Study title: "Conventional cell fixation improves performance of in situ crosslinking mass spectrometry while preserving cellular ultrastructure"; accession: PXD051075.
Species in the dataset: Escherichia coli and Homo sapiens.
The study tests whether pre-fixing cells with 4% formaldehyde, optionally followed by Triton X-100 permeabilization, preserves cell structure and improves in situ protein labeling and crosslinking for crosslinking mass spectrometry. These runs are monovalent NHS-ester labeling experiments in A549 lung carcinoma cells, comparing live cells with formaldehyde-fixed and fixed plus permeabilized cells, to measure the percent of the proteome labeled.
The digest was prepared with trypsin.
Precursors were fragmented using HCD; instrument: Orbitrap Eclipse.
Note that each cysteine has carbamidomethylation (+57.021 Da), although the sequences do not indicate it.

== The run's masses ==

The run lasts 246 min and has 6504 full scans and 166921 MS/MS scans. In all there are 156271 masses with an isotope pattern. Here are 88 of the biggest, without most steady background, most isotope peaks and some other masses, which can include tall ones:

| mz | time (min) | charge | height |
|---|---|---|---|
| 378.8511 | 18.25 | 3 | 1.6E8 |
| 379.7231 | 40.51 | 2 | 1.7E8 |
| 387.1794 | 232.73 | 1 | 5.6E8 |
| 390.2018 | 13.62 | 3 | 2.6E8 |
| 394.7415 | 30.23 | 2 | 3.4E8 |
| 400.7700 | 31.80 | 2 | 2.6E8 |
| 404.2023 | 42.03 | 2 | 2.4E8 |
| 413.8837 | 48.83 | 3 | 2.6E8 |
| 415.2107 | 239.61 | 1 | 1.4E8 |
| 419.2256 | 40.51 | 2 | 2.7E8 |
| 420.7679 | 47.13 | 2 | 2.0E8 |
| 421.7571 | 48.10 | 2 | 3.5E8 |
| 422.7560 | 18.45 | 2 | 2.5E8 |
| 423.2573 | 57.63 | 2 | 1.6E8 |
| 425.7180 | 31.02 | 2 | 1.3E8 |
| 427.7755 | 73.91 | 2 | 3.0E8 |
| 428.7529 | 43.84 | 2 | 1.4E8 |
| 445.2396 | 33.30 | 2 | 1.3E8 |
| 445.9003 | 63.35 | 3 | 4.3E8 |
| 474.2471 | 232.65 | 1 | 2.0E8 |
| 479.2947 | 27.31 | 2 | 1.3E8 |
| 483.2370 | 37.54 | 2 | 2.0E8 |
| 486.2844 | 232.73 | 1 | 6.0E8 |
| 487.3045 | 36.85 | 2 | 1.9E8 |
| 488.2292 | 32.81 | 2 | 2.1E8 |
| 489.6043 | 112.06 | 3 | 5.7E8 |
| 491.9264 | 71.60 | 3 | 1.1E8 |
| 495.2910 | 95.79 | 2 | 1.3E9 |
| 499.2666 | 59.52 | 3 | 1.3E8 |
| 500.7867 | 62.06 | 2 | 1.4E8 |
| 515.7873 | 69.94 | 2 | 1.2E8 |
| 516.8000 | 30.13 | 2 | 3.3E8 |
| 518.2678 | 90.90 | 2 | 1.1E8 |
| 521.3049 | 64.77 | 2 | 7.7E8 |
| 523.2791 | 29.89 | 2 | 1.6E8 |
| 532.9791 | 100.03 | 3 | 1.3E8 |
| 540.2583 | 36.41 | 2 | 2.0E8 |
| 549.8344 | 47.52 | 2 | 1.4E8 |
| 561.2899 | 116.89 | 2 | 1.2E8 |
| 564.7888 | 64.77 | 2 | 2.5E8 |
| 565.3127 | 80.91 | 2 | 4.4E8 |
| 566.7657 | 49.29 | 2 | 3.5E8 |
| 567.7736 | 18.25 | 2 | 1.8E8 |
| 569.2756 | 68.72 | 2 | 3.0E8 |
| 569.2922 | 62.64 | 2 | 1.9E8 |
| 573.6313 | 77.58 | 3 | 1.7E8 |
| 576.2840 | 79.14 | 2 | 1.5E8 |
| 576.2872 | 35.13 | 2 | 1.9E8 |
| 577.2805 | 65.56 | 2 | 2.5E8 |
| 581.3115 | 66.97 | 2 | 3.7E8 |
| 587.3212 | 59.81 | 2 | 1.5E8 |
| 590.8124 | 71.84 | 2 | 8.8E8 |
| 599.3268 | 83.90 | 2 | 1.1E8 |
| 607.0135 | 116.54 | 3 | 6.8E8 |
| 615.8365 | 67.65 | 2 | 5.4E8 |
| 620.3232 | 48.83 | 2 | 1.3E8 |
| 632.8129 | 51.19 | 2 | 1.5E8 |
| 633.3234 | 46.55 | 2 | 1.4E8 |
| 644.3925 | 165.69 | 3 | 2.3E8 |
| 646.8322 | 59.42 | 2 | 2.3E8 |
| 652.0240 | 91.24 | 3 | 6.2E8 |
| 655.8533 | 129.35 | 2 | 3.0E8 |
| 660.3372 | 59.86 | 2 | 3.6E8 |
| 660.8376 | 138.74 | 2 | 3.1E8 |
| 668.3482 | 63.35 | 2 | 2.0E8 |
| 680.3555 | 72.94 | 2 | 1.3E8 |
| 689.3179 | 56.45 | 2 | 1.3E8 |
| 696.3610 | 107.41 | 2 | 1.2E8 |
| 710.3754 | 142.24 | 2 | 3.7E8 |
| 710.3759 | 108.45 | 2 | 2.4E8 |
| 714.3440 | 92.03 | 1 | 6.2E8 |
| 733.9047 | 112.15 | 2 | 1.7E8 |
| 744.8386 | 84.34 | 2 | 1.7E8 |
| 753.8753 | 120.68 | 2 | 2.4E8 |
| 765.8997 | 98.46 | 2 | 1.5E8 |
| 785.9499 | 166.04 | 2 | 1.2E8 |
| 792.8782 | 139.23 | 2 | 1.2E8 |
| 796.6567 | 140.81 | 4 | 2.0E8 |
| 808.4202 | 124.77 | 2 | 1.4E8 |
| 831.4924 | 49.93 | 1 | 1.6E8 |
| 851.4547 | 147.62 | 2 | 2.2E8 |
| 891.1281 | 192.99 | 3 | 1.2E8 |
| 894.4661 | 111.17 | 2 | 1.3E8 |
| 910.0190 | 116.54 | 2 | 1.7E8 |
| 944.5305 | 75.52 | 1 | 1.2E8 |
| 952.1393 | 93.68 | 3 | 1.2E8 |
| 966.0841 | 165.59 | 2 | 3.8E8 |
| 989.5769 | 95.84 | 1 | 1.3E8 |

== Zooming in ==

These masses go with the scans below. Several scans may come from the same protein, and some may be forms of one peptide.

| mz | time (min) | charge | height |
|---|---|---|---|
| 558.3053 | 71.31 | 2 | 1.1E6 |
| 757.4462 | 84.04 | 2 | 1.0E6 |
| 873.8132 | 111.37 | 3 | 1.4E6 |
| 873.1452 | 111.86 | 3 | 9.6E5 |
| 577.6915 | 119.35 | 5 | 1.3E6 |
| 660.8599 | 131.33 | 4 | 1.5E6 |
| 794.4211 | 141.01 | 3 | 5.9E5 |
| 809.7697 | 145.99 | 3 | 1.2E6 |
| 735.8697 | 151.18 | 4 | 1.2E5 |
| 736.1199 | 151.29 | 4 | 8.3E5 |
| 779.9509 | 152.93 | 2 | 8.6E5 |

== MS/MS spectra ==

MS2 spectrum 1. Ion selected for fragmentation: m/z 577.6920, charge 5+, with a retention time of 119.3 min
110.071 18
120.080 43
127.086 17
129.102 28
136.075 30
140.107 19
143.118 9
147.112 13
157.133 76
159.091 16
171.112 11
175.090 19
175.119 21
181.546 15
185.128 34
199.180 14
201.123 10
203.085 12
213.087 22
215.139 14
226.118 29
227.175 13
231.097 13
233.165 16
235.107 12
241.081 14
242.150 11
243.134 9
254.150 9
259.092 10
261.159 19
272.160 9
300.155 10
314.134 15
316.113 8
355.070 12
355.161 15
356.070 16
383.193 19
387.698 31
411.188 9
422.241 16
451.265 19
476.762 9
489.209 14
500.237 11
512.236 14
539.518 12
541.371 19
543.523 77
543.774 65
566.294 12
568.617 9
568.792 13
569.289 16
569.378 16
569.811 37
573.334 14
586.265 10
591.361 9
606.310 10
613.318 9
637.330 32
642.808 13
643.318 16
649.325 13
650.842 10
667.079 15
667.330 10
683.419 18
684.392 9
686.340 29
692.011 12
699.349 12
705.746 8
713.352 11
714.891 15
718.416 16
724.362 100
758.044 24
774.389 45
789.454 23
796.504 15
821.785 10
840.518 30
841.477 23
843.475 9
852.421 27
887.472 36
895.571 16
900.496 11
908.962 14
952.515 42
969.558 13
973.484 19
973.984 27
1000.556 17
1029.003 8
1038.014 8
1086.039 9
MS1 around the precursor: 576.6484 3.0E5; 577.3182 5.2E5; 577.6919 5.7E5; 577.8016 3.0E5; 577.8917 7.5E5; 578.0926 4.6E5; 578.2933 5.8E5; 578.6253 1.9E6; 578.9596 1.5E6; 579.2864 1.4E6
Ion assignments: 110.071 -> Imm-H; 136.075 -> Imm-Y; 157.133 -> a2; 175.119 -> y1; 185.128 -> b2; 254.150 -> internal GLT-H2O; 272.160 -> internal GLT; 300.155 -> internal EGL; 316.113 -> internal EEG; 355.161 -> internal PQE; 387.698 -> y6++; 451.265 -> y3; 500.237 -> b5; 566.294 -> y4; 568.617 -> y13+++; 606.310 -> y14+++; 613.318 -> b6; 637.330 -> y5; 649.325 -> y15+++; 650.842 -> y10++; 692.011 -> y16+++; 714.891 -> y11++; 724.362 -> y17+++; 758.044 -> y18+++; 774.389 -> y6; 852.421 -> y13++; 887.472 -> y7; 908.962 -> y14++; 973.484 -> y15++; 973.984 -> y15++ 13C; 1000.556 -> y8; 1029.003 -> y16-NH3++; 1086.039 -> y17++
Peptide: ALEEGLTPQEICDKYHIIHADIYR (99%)

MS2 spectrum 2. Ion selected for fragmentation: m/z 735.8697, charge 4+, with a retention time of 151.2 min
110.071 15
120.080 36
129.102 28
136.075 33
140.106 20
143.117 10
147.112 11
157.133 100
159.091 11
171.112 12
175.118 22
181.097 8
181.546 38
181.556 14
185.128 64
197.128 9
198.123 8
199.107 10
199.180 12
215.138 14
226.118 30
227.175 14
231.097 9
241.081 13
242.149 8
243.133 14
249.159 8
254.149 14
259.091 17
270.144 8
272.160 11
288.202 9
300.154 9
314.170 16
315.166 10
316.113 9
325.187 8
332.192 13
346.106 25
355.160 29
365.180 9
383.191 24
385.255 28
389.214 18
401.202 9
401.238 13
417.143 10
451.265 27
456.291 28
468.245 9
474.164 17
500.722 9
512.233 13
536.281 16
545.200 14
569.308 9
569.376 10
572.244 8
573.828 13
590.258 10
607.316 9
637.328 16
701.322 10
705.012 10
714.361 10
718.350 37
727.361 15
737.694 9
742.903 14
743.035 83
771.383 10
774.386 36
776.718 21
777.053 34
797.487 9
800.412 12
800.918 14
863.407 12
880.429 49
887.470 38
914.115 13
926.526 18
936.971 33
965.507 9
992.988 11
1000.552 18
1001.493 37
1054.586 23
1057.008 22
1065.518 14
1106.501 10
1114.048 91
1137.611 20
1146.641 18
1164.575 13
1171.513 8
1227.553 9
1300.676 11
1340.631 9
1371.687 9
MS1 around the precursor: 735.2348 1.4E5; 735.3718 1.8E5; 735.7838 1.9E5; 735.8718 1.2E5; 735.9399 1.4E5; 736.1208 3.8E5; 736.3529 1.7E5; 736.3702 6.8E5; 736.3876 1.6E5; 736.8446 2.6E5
Against scan 1, the neutral mass is about 56.03 Da heavier. Recurring here: that scan's b2, y1, y3, y5, y6, y7 and y8. Moved by the same mass, divided by the ion's charge: scan 1's y11++ to 742.903, y13++ to 880.429, y14++ to 936.971, y15++ to 1001.493, y17++ to 1114.048.
Ion assignments: 110.071 -> Imm-H; 136.075 -> Imm-Y; 143.117 -> internal GL-CO; 157.133 -> a2; 171.112 -> internal GL; 175.118 -> y1; 181.097 -> internal TP-H2O; 185.128 -> b2; 197.128 -> internal LT-H2O; 198.123 -> internal PQ-CO; 199.107 -> internal TP; 199.180 -> internal II-CO; 215.138 -> internal LT; 226.118 -> internal PQ; 227.175 -> internal II; 231.097 -> internal EE-CO; 241.081 -> internal EE-H2O; 243.133 -> internal LE; 254.149 -> internal GLT-H2O; 259.091 -> internal EE; 272.160 -> internal GLT; 300.154 -> internal DK(+56.03); 314.170 -> b3; 316.113 -> internal EEG; 355.160 -> internal PQE; 401.202 -> internal EGLT; 451.265 -> y3; 468.245 -> internal PQEI; 569.308 -> y9++; 637.328 -> y5; 714.361 -> b7; 742.903 -> y11++; 743.035 -> y17+++; 774.386 -> y6; 776.718 -> y18+++; 777.053 -> y18+++ 13C; 800.412 -> y12++; 800.918 -> y12++ 13C; 880.429 -> y13++; 887.470 -> y7; 936.971 -> y14++; 992.988 -> y15-NH3++; 1000.552 -> y8; 1001.493 -> y15++; 1057.008 -> y16-NH3++; 1065.518 -> y16++; 1114.048 -> y17++; 1137.611 -> y9; 1164.575 -> y18++; 1300.676 -> y10
Peptide: ALEEGLTPQEICDK(+56.03)YHIIHADIYR (90%)

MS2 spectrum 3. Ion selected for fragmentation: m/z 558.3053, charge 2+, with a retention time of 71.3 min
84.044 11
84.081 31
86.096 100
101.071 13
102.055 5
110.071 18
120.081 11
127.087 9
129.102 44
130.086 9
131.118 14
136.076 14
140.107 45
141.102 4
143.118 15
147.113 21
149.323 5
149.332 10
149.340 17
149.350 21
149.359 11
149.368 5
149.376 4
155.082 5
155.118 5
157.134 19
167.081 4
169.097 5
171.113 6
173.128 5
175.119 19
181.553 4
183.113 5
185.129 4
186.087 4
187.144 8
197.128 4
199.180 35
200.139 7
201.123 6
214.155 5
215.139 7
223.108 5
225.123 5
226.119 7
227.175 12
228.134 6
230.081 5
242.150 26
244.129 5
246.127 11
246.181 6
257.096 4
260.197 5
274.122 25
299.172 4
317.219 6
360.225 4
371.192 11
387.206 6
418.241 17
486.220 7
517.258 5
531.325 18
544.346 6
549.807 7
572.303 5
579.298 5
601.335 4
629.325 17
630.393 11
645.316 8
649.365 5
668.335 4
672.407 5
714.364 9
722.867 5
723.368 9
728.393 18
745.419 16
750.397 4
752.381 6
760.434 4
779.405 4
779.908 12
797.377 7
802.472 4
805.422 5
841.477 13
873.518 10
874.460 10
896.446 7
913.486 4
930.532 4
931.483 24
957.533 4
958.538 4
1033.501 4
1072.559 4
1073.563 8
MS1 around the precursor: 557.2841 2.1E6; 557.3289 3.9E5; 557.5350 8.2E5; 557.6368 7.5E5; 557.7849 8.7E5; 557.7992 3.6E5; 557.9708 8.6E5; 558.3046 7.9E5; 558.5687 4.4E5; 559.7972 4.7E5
Ion assignments: 84.044 -> Imm-E-H2O; 86.096 -> Imm-L/I; 102.055 -> Imm-E; 157.134 -> a1; 175.119 -> y1; 214.155 -> a2; 225.123 -> b2-NH3; 226.119 -> internal GSV-H2O; 242.150 -> b2; 244.129 -> internal GSV; 371.192 -> b3; 418.241 -> y4; 486.220 -> b4; 531.325 -> y5; 630.393 -> y6; 728.393 -> y7-NH3; 745.419 -> y7; 874.460 -> y8; 931.483 -> y9
Peptide: K(+56.03)GEDVLGSVR (85%)

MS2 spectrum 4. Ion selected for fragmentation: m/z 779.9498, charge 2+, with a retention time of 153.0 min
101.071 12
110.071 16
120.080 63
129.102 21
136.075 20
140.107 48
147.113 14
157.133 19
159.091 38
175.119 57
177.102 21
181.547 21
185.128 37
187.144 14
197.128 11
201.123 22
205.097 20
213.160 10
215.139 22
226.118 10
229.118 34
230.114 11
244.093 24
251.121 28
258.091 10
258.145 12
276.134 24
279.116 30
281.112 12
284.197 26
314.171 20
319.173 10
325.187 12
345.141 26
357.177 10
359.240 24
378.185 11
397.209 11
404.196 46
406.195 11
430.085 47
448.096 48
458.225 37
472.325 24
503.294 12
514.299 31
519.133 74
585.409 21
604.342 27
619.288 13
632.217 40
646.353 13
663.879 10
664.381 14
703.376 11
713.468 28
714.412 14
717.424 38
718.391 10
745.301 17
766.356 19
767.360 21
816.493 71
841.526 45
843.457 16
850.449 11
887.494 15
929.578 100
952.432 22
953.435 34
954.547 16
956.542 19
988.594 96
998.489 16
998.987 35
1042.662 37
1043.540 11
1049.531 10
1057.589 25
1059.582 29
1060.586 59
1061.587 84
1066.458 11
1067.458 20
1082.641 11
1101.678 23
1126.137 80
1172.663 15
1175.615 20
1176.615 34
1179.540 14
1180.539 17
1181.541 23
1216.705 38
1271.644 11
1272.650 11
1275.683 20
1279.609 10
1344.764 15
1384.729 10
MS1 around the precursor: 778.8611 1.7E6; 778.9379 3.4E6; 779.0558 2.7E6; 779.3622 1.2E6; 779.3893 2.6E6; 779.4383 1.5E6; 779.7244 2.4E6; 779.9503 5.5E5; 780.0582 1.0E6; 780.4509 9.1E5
Ion assignments: 101.071 -> Imm-Q; 120.080 -> Imm-F; 175.119 -> y1; 187.144 -> a2; 197.128 -> b2-H2O; 215.139 -> b2; 325.187 -> b3-H2O; 345.141 -> internal TQD; 357.177 -> internal QDI; 359.240 -> y2; 404.196 -> internal FQQ; 458.225 -> b4; 472.325 -> y3; 585.409 -> y4; 663.879 -> y10-H2O++; 664.381 -> y10-H2O++ 13C; 713.468 -> y5; 841.526 -> y6; 988.594 -> y7; 1101.678 -> y8; 1216.705 -> y9; 1344.764 -> y10
Peptide: ITQDIFQQLLK(+56.03)R (90%)

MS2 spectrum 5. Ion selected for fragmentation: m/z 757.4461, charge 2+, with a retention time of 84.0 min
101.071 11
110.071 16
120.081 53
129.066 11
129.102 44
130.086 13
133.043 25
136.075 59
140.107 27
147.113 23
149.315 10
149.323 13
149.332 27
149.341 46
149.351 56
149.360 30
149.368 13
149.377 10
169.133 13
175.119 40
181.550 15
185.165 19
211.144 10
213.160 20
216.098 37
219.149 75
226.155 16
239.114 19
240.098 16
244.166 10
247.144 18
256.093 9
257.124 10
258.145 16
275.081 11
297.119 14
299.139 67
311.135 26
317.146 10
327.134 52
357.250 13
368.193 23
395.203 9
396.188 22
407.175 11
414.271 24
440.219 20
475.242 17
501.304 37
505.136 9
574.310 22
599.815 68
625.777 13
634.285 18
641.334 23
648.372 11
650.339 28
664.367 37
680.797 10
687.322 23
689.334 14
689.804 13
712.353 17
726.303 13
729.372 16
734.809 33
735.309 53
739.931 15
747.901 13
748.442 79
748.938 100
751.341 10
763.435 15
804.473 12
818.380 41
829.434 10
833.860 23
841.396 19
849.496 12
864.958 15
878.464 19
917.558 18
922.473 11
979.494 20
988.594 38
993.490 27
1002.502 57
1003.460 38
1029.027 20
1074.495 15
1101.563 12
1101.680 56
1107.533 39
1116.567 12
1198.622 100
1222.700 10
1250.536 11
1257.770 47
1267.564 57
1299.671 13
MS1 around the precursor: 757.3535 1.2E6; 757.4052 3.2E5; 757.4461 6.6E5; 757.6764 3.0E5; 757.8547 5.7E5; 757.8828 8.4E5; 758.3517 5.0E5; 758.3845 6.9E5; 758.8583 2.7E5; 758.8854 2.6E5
Ion assignments: 101.071 -> a1; 129.102 -> y1-H2O; 130.086 -> y1-NH3; 136.075 -> Imm-Y; 147.113 -> y1; 239.114 -> b2-H2O; 240.098 -> b2-NH3; 257.124 -> b2; 258.145 -> y2-NH3; 297.119 -> b3-NH3; 395.203 -> b4-H2O; 396.188 -> b4-NH3; 648.372 -> y5; 748.442 -> precursor-H2O++; 748.938 -> precursor-NH3++; 804.473 -> y6; 849.496 -> b8-NH3; 917.558 -> y7; 988.594 -> y8; 1101.680 -> y9; 1222.700 -> b11-NH3; 1257.770 -> y11
Peptide: QQGVLALRPYLQK (99%)
Further peaks fit a co-eluting peptide: FVCNDDVYSGPLK, 2+, precursor 757.35. Ions: 247.144 -> b2; 357.250 -> y3; 407.175 -> b3; 414.271 -> y4; 501.304 -> y5; 664.367 -> y6; 763.435 -> y7; 878.464 -> y8; 993.490 -> y9; 1107.533 -> y10; 1267.564 -> y11

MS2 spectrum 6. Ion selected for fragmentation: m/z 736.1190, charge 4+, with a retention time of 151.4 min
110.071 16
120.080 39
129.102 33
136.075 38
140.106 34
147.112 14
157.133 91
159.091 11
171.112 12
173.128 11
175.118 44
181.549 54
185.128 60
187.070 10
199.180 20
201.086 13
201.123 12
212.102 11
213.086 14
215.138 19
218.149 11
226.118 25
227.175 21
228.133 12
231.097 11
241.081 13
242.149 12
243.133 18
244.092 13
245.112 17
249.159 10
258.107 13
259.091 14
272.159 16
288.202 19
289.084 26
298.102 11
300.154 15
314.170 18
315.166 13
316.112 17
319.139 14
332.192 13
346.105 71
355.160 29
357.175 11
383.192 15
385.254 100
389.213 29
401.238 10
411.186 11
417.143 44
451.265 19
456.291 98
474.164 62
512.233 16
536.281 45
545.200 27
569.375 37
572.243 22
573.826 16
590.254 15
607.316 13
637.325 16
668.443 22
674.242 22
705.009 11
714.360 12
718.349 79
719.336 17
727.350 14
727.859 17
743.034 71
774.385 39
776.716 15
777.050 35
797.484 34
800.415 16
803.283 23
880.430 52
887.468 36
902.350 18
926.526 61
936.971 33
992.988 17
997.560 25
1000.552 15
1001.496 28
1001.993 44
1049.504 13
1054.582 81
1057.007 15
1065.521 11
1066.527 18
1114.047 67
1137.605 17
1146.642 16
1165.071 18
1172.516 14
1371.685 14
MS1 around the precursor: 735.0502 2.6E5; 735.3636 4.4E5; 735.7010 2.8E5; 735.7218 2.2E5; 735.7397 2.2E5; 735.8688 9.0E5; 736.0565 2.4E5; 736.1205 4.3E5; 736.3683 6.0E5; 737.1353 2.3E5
Ion assignments: 110.071 -> Imm-H; 136.075 -> Imm-Y; 157.133 -> a2; 175.118 -> y1; 185.128 -> b2; 272.159 -> internal GLT; 298.102 -> internal EEG-H2O; 300.154 -> internal EGL; 314.170 -> b3; 316.112 -> internal EEG; 355.160 -> internal PQE; 451.265 -> y3; 637.325 -> y5; 714.360 -> b7; 743.034 -> y17+++; 774.385 -> y6; 776.716 -> y18+++; 777.050 -> y18+++ 13C; 800.415 -> y12++; 880.430 -> y13++; 887.468 -> y7; 936.971 -> y14++; 1000.552 -> y8; 1001.496 -> y15++; 1001.993 -> y15++ 13C; 1057.007 -> y16-NH3++; 1065.521 -> y16++; 1114.047 -> y17++; 1137.605 -> y9
Peptide: ALEEGLTPQEICDK(+56.03)YHIIHADIYR at M+1 (90%)

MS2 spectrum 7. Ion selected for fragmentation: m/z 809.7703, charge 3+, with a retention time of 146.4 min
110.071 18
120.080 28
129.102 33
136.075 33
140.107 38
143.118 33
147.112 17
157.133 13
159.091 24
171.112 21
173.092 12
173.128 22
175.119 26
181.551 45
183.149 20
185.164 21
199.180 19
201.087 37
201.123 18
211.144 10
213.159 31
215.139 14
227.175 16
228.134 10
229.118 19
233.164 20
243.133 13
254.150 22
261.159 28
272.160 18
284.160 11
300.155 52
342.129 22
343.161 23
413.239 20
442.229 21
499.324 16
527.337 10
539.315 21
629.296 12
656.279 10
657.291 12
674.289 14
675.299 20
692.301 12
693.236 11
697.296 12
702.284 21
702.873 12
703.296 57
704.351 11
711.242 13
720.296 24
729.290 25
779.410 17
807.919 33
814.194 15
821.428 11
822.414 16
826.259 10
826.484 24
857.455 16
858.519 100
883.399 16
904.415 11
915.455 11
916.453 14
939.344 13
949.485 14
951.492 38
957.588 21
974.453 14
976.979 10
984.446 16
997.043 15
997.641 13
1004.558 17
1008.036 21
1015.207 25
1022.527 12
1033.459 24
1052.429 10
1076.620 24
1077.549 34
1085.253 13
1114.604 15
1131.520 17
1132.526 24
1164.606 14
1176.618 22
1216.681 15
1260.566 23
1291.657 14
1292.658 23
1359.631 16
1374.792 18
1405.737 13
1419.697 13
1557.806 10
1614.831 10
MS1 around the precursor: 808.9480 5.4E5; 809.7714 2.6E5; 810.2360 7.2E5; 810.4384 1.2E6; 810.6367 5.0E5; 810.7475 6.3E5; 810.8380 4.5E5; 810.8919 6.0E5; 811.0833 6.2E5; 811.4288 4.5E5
Ion assignments: 120.080 -> Imm-F; 129.102 -> y1-H2O; 147.112 -> y1; 173.092 -> a2; 201.087 -> b2; 254.150 -> internal VGP; 272.160 -> a3; 300.155 -> b3; 342.129 -> internal PED; 413.239 -> b4; 779.410 -> y13++; 807.919 -> y14++; 857.455 -> y15++; 858.519 -> y7; 951.492 -> y17++; 957.588 -> y8; 1008.036 -> y18++; 1216.681 -> y10; 1557.806 -> y13; 1614.831 -> y14
Peptide: AEVLISTVGPEDCVVPFLTRPK (99%)

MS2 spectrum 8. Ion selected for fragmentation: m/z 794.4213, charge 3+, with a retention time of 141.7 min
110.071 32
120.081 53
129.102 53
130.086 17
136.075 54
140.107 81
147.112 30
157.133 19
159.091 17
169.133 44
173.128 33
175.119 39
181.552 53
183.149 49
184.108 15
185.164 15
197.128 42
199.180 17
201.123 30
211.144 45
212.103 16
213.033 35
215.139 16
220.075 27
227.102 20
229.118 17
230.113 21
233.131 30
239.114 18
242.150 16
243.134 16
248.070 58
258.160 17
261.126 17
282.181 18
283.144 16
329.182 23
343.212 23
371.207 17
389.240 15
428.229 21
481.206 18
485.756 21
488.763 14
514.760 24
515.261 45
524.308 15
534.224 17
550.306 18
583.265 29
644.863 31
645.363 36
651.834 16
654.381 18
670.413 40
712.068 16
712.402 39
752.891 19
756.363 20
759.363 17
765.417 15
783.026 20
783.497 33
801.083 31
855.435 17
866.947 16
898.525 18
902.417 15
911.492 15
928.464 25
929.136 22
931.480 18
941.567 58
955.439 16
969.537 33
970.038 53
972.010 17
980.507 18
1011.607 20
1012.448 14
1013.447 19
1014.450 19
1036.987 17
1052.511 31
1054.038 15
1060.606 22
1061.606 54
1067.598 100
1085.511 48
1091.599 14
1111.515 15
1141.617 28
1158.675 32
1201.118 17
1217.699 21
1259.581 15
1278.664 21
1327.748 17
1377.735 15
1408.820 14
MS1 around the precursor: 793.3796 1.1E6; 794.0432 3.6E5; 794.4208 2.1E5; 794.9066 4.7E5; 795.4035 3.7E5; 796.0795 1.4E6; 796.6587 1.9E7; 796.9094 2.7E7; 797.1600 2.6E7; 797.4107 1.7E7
Ion assignments: 110.071 -> Imm-H; 120.081 -> Imm-F; 129.102 -> y1-H2O; 130.086 -> y1-NH3; 147.112 -> y1; 220.075 -> a2; 248.070 -> b2; 389.240 -> y3; 524.308 -> internal PK(+56.03)LE; 670.413 -> y5; 712.068 -> y18+++; 712.402 -> y18+++ 13C; 783.497 -> y6; 898.525 -> y7; 911.492 -> y15-NH3++; 969.537 -> y16++; 970.038 -> y16++ 13C; 1011.607 -> y8; 1067.598 -> y18++; 1158.675 -> y9; 1408.820 -> y11
Peptide: SCPVVQSSQHLFLDLPK(+56.03)LEK (90%)

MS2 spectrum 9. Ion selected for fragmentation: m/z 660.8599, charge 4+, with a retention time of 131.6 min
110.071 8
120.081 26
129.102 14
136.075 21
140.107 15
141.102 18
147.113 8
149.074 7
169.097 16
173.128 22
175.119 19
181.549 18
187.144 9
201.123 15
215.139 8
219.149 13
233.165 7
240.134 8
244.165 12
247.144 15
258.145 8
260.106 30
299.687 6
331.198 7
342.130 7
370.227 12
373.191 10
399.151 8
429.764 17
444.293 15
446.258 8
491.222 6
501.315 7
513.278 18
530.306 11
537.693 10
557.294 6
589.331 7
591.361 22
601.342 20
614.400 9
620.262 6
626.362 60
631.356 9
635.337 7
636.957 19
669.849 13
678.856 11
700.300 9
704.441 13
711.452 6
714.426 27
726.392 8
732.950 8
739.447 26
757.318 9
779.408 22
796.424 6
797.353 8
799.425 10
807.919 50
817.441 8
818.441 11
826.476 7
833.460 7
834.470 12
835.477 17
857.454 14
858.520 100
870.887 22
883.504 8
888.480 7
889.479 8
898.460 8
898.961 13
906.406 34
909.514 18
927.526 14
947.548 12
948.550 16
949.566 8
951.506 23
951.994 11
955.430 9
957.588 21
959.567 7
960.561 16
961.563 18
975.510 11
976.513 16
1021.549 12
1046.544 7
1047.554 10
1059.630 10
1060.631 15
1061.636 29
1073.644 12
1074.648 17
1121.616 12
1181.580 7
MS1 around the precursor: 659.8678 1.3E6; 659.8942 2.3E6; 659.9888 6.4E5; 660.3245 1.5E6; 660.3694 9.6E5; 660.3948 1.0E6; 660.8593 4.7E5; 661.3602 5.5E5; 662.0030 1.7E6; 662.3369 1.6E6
Compared with scan 7, this peptide measures about 213.12 Da heavier. Recurring here: scan 7's y1, y7, y8, y13++, y14++ and y15++. Shifted by that mass: that scan's b3 to 513.278 (b5 here), b4 to 626.362 (b6 here).
Ion assignments: 120.081 -> Imm-F; 129.102 -> y1-H2O; 147.113 -> y1; 240.134 -> internal TVG-H2O; 244.165 -> y2; 258.145 -> internal TVG; 342.130 -> internal PED; 370.227 -> b7++; 399.151 -> internal GPED; 429.764 -> y7++; 501.315 -> y4; 513.278 -> b5; 614.400 -> y5; 626.362 -> b6; 700.300 -> internal PEDCVV; 711.452 -> a7; 739.447 -> b7; 779.408 -> y13++; 807.919 -> y14++; 826.476 -> b8; 857.454 -> y15++; 858.520 -> y7; 909.514 -> b9-H2O; 927.526 -> b9; 957.588 -> y8
Peptide: GRAEVLISTVGPEDCVVPFLTRPK (99%)
Further peaks fit a co-eluting peptide: TCSPASLSQASADLEATLR, 3+, precursor 659.99. Ions: 175.119 -> y1; 589.331 -> y5; 817.441 -> y7; 888.480 -> y8; 975.510 -> y9; 1046.544 -> y10

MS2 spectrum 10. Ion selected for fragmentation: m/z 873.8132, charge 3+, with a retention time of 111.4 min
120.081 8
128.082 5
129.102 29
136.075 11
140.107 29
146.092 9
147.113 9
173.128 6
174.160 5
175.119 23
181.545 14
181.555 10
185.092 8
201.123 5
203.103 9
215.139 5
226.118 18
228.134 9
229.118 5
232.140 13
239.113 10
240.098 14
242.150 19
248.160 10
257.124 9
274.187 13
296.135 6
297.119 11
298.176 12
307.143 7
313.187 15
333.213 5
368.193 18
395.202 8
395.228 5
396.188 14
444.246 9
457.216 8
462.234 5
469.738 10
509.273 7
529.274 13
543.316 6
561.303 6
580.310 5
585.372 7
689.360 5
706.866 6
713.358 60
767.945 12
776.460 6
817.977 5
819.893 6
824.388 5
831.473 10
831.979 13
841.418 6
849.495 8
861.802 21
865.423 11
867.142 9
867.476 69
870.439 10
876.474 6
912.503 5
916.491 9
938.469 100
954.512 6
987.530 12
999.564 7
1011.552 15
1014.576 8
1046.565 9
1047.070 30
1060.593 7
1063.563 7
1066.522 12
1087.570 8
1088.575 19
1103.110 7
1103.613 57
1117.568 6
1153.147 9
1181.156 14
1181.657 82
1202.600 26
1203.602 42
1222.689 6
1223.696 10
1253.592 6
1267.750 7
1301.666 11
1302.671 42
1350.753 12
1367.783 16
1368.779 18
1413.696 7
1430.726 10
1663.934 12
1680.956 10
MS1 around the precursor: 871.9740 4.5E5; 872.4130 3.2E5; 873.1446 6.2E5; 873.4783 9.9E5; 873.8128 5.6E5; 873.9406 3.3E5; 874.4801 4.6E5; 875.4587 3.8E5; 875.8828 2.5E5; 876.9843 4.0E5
Ion assignments: 136.075 -> Imm-Y; 175.119 -> y1; 232.140 -> y2; 239.113 -> b2-H2O; 240.098 -> b2-NH3; 257.124 -> b2; 296.135 -> b3-H2O; 297.119 -> b3-NH3; 395.202 -> b4-H2O; 396.188 -> b4-NH3; 469.738 -> y9++; 509.273 -> b5-NH3; 529.274 -> y5; 580.310 -> b6-NH3; 713.358 -> y7; 767.945 -> b13-NH3++; 776.460 -> b13++; 824.388 -> y8-NH3; 831.473 -> b14-H2O++; 831.979 -> b14-NH3++; 841.418 -> y8; 849.495 -> b8-NH3; 867.142 -> precursor-H2O+++; 867.476 -> precursor-NH3+++; 938.469 -> y9; 954.512 -> y16++; 1046.565 -> y18++; 1047.070 -> y18++ 13C; 1066.522 -> y10; 1103.110 -> y19++; 1103.613 -> y19++ 13C; 1181.156 -> y21++; 1181.657 -> y21++ 13C; 1222.689 -> b11-NH3; 1223.696 -> b11-NH3 13C; 1350.753 -> b12-NH3; 1367.783 -> b12; 1368.779 -> b12 13C
Peptide: QQGVLALRPYLQK(+56.03)QPQPSPAEGR at M+2 (90%)

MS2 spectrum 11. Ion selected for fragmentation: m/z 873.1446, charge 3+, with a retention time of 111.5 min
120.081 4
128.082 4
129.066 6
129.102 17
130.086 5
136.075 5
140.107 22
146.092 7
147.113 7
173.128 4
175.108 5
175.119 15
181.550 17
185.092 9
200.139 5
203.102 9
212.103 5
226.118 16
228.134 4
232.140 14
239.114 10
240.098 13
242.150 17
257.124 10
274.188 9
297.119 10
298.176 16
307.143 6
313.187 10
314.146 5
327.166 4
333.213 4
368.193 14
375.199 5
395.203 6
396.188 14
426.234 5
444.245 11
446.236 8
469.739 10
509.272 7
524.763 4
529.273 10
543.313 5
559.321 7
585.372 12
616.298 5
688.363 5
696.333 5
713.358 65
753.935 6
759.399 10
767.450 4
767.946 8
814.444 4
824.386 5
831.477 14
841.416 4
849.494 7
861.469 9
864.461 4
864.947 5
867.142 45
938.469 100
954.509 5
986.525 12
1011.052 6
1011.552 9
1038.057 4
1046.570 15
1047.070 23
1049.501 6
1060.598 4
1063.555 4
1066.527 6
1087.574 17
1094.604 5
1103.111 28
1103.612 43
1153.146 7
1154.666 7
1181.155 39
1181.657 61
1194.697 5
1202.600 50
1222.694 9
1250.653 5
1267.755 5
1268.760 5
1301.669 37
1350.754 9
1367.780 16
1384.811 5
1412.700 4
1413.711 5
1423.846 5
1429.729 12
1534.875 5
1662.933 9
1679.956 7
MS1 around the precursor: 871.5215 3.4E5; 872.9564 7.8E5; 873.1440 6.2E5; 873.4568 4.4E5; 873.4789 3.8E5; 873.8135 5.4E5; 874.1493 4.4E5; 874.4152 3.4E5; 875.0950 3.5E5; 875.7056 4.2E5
Ion assignments: 136.075 -> Imm-Y; 175.119 -> y1; 185.092 -> internal PS; 226.118 -> internal QP; 232.140 -> y2; 239.114 -> b2-H2O; 240.098 -> b2-NH3; 242.150 -> internal LQ; 257.124 -> b2; 297.119 -> b3-NH3; 313.187 -> internal QK(+56.03); 314.146 -> b3; 395.203 -> b4-H2O; 396.188 -> b4-NH3; 469.739 -> y9++; 509.272 -> b5-NH3; 524.763 -> y10-H2O++; 529.273 -> y5; 696.333 -> y7-NH3; 713.358 -> y7; 767.450 -> b13-H2O++; 767.946 -> b13-NH3++; 814.444 -> internal PYLQK(+56.03)Q; 824.386 -> y8-NH3; 831.477 -> b14-H2O++; 841.416 -> y8; 849.494 -> b8-NH3; 867.142 -> precursor-H2O+++; 938.469 -> y9; 954.509 -> y16++; 1011.052 -> y17++; 1011.552 -> y17++ 13C; 1038.057 -> y18-NH3++; 1046.570 -> y18++; 1047.070 -> y18++ 13C; 1049.501 -> y10-NH3; 1066.527 -> y10; 1094.604 -> y19-NH3++; 1103.111 -> y19++; 1103.612 -> y19++ 13C; 1181.155 -> y21++; 1181.657 -> y21++ 13C; 1222.694 -> b11-NH3; 1250.653 -> y11; 1350.754 -> b12-NH3; 1367.780 -> b12; 1534.875 -> b13-NH3; 1662.933 -> b14-NH3; 1679.956 -> b14
Peptide: QQGVLALRPYLQK(+56.03)QPQPSPAEGR (90%)

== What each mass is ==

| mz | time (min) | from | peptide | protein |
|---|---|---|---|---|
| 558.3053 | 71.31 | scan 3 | K(+56.03)GEDVLGSVR | MARS1 |
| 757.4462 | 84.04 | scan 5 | QQGVLALRPYLQK | MARS1 |
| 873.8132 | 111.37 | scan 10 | QQGVLALRPYLQK(+56.03)QPQPSPAEGR at M+2 | MARS1 |
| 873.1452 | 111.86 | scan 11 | QQGVLALRPYLQK(+56.03)QPQPSPAEGR | MARS1 |
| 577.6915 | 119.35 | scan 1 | ALEEGLTPQEICDKYHIIHADIYR | MARS1 |
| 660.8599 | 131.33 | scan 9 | GRAEVLISTVGPEDCVVPFLTRPK | MARS1 |
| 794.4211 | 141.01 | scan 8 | SCPVVQSSQHLFLDLPK(+56.03)LEK | MARS1 |
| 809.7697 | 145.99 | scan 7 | AEVLISTVGPEDCVVPFLTRPK | MARS1 |
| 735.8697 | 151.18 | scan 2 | ALEEGLTPQEICDK(+56.03)YHIIHADIYR | MARS1 |
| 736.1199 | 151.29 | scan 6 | ALEEGLTPQEICDK(+56.03)YHIIHADIYR at M+1 | MARS1 |
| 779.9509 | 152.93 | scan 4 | ITQDIFQQLLK(+56.03)R | MARS1 |

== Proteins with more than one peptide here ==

- Scans 1, 2, 3, 4, 5, 6, 7, 8, 9, 10 and 11: 8 peptides of Methionine--tRNA ligase, cytoplasmic (MARS1, P56192). These scans cover residues 24-47, 109-118, 192-214, 322-345, 365-376 and 440-459 of its 900 residues.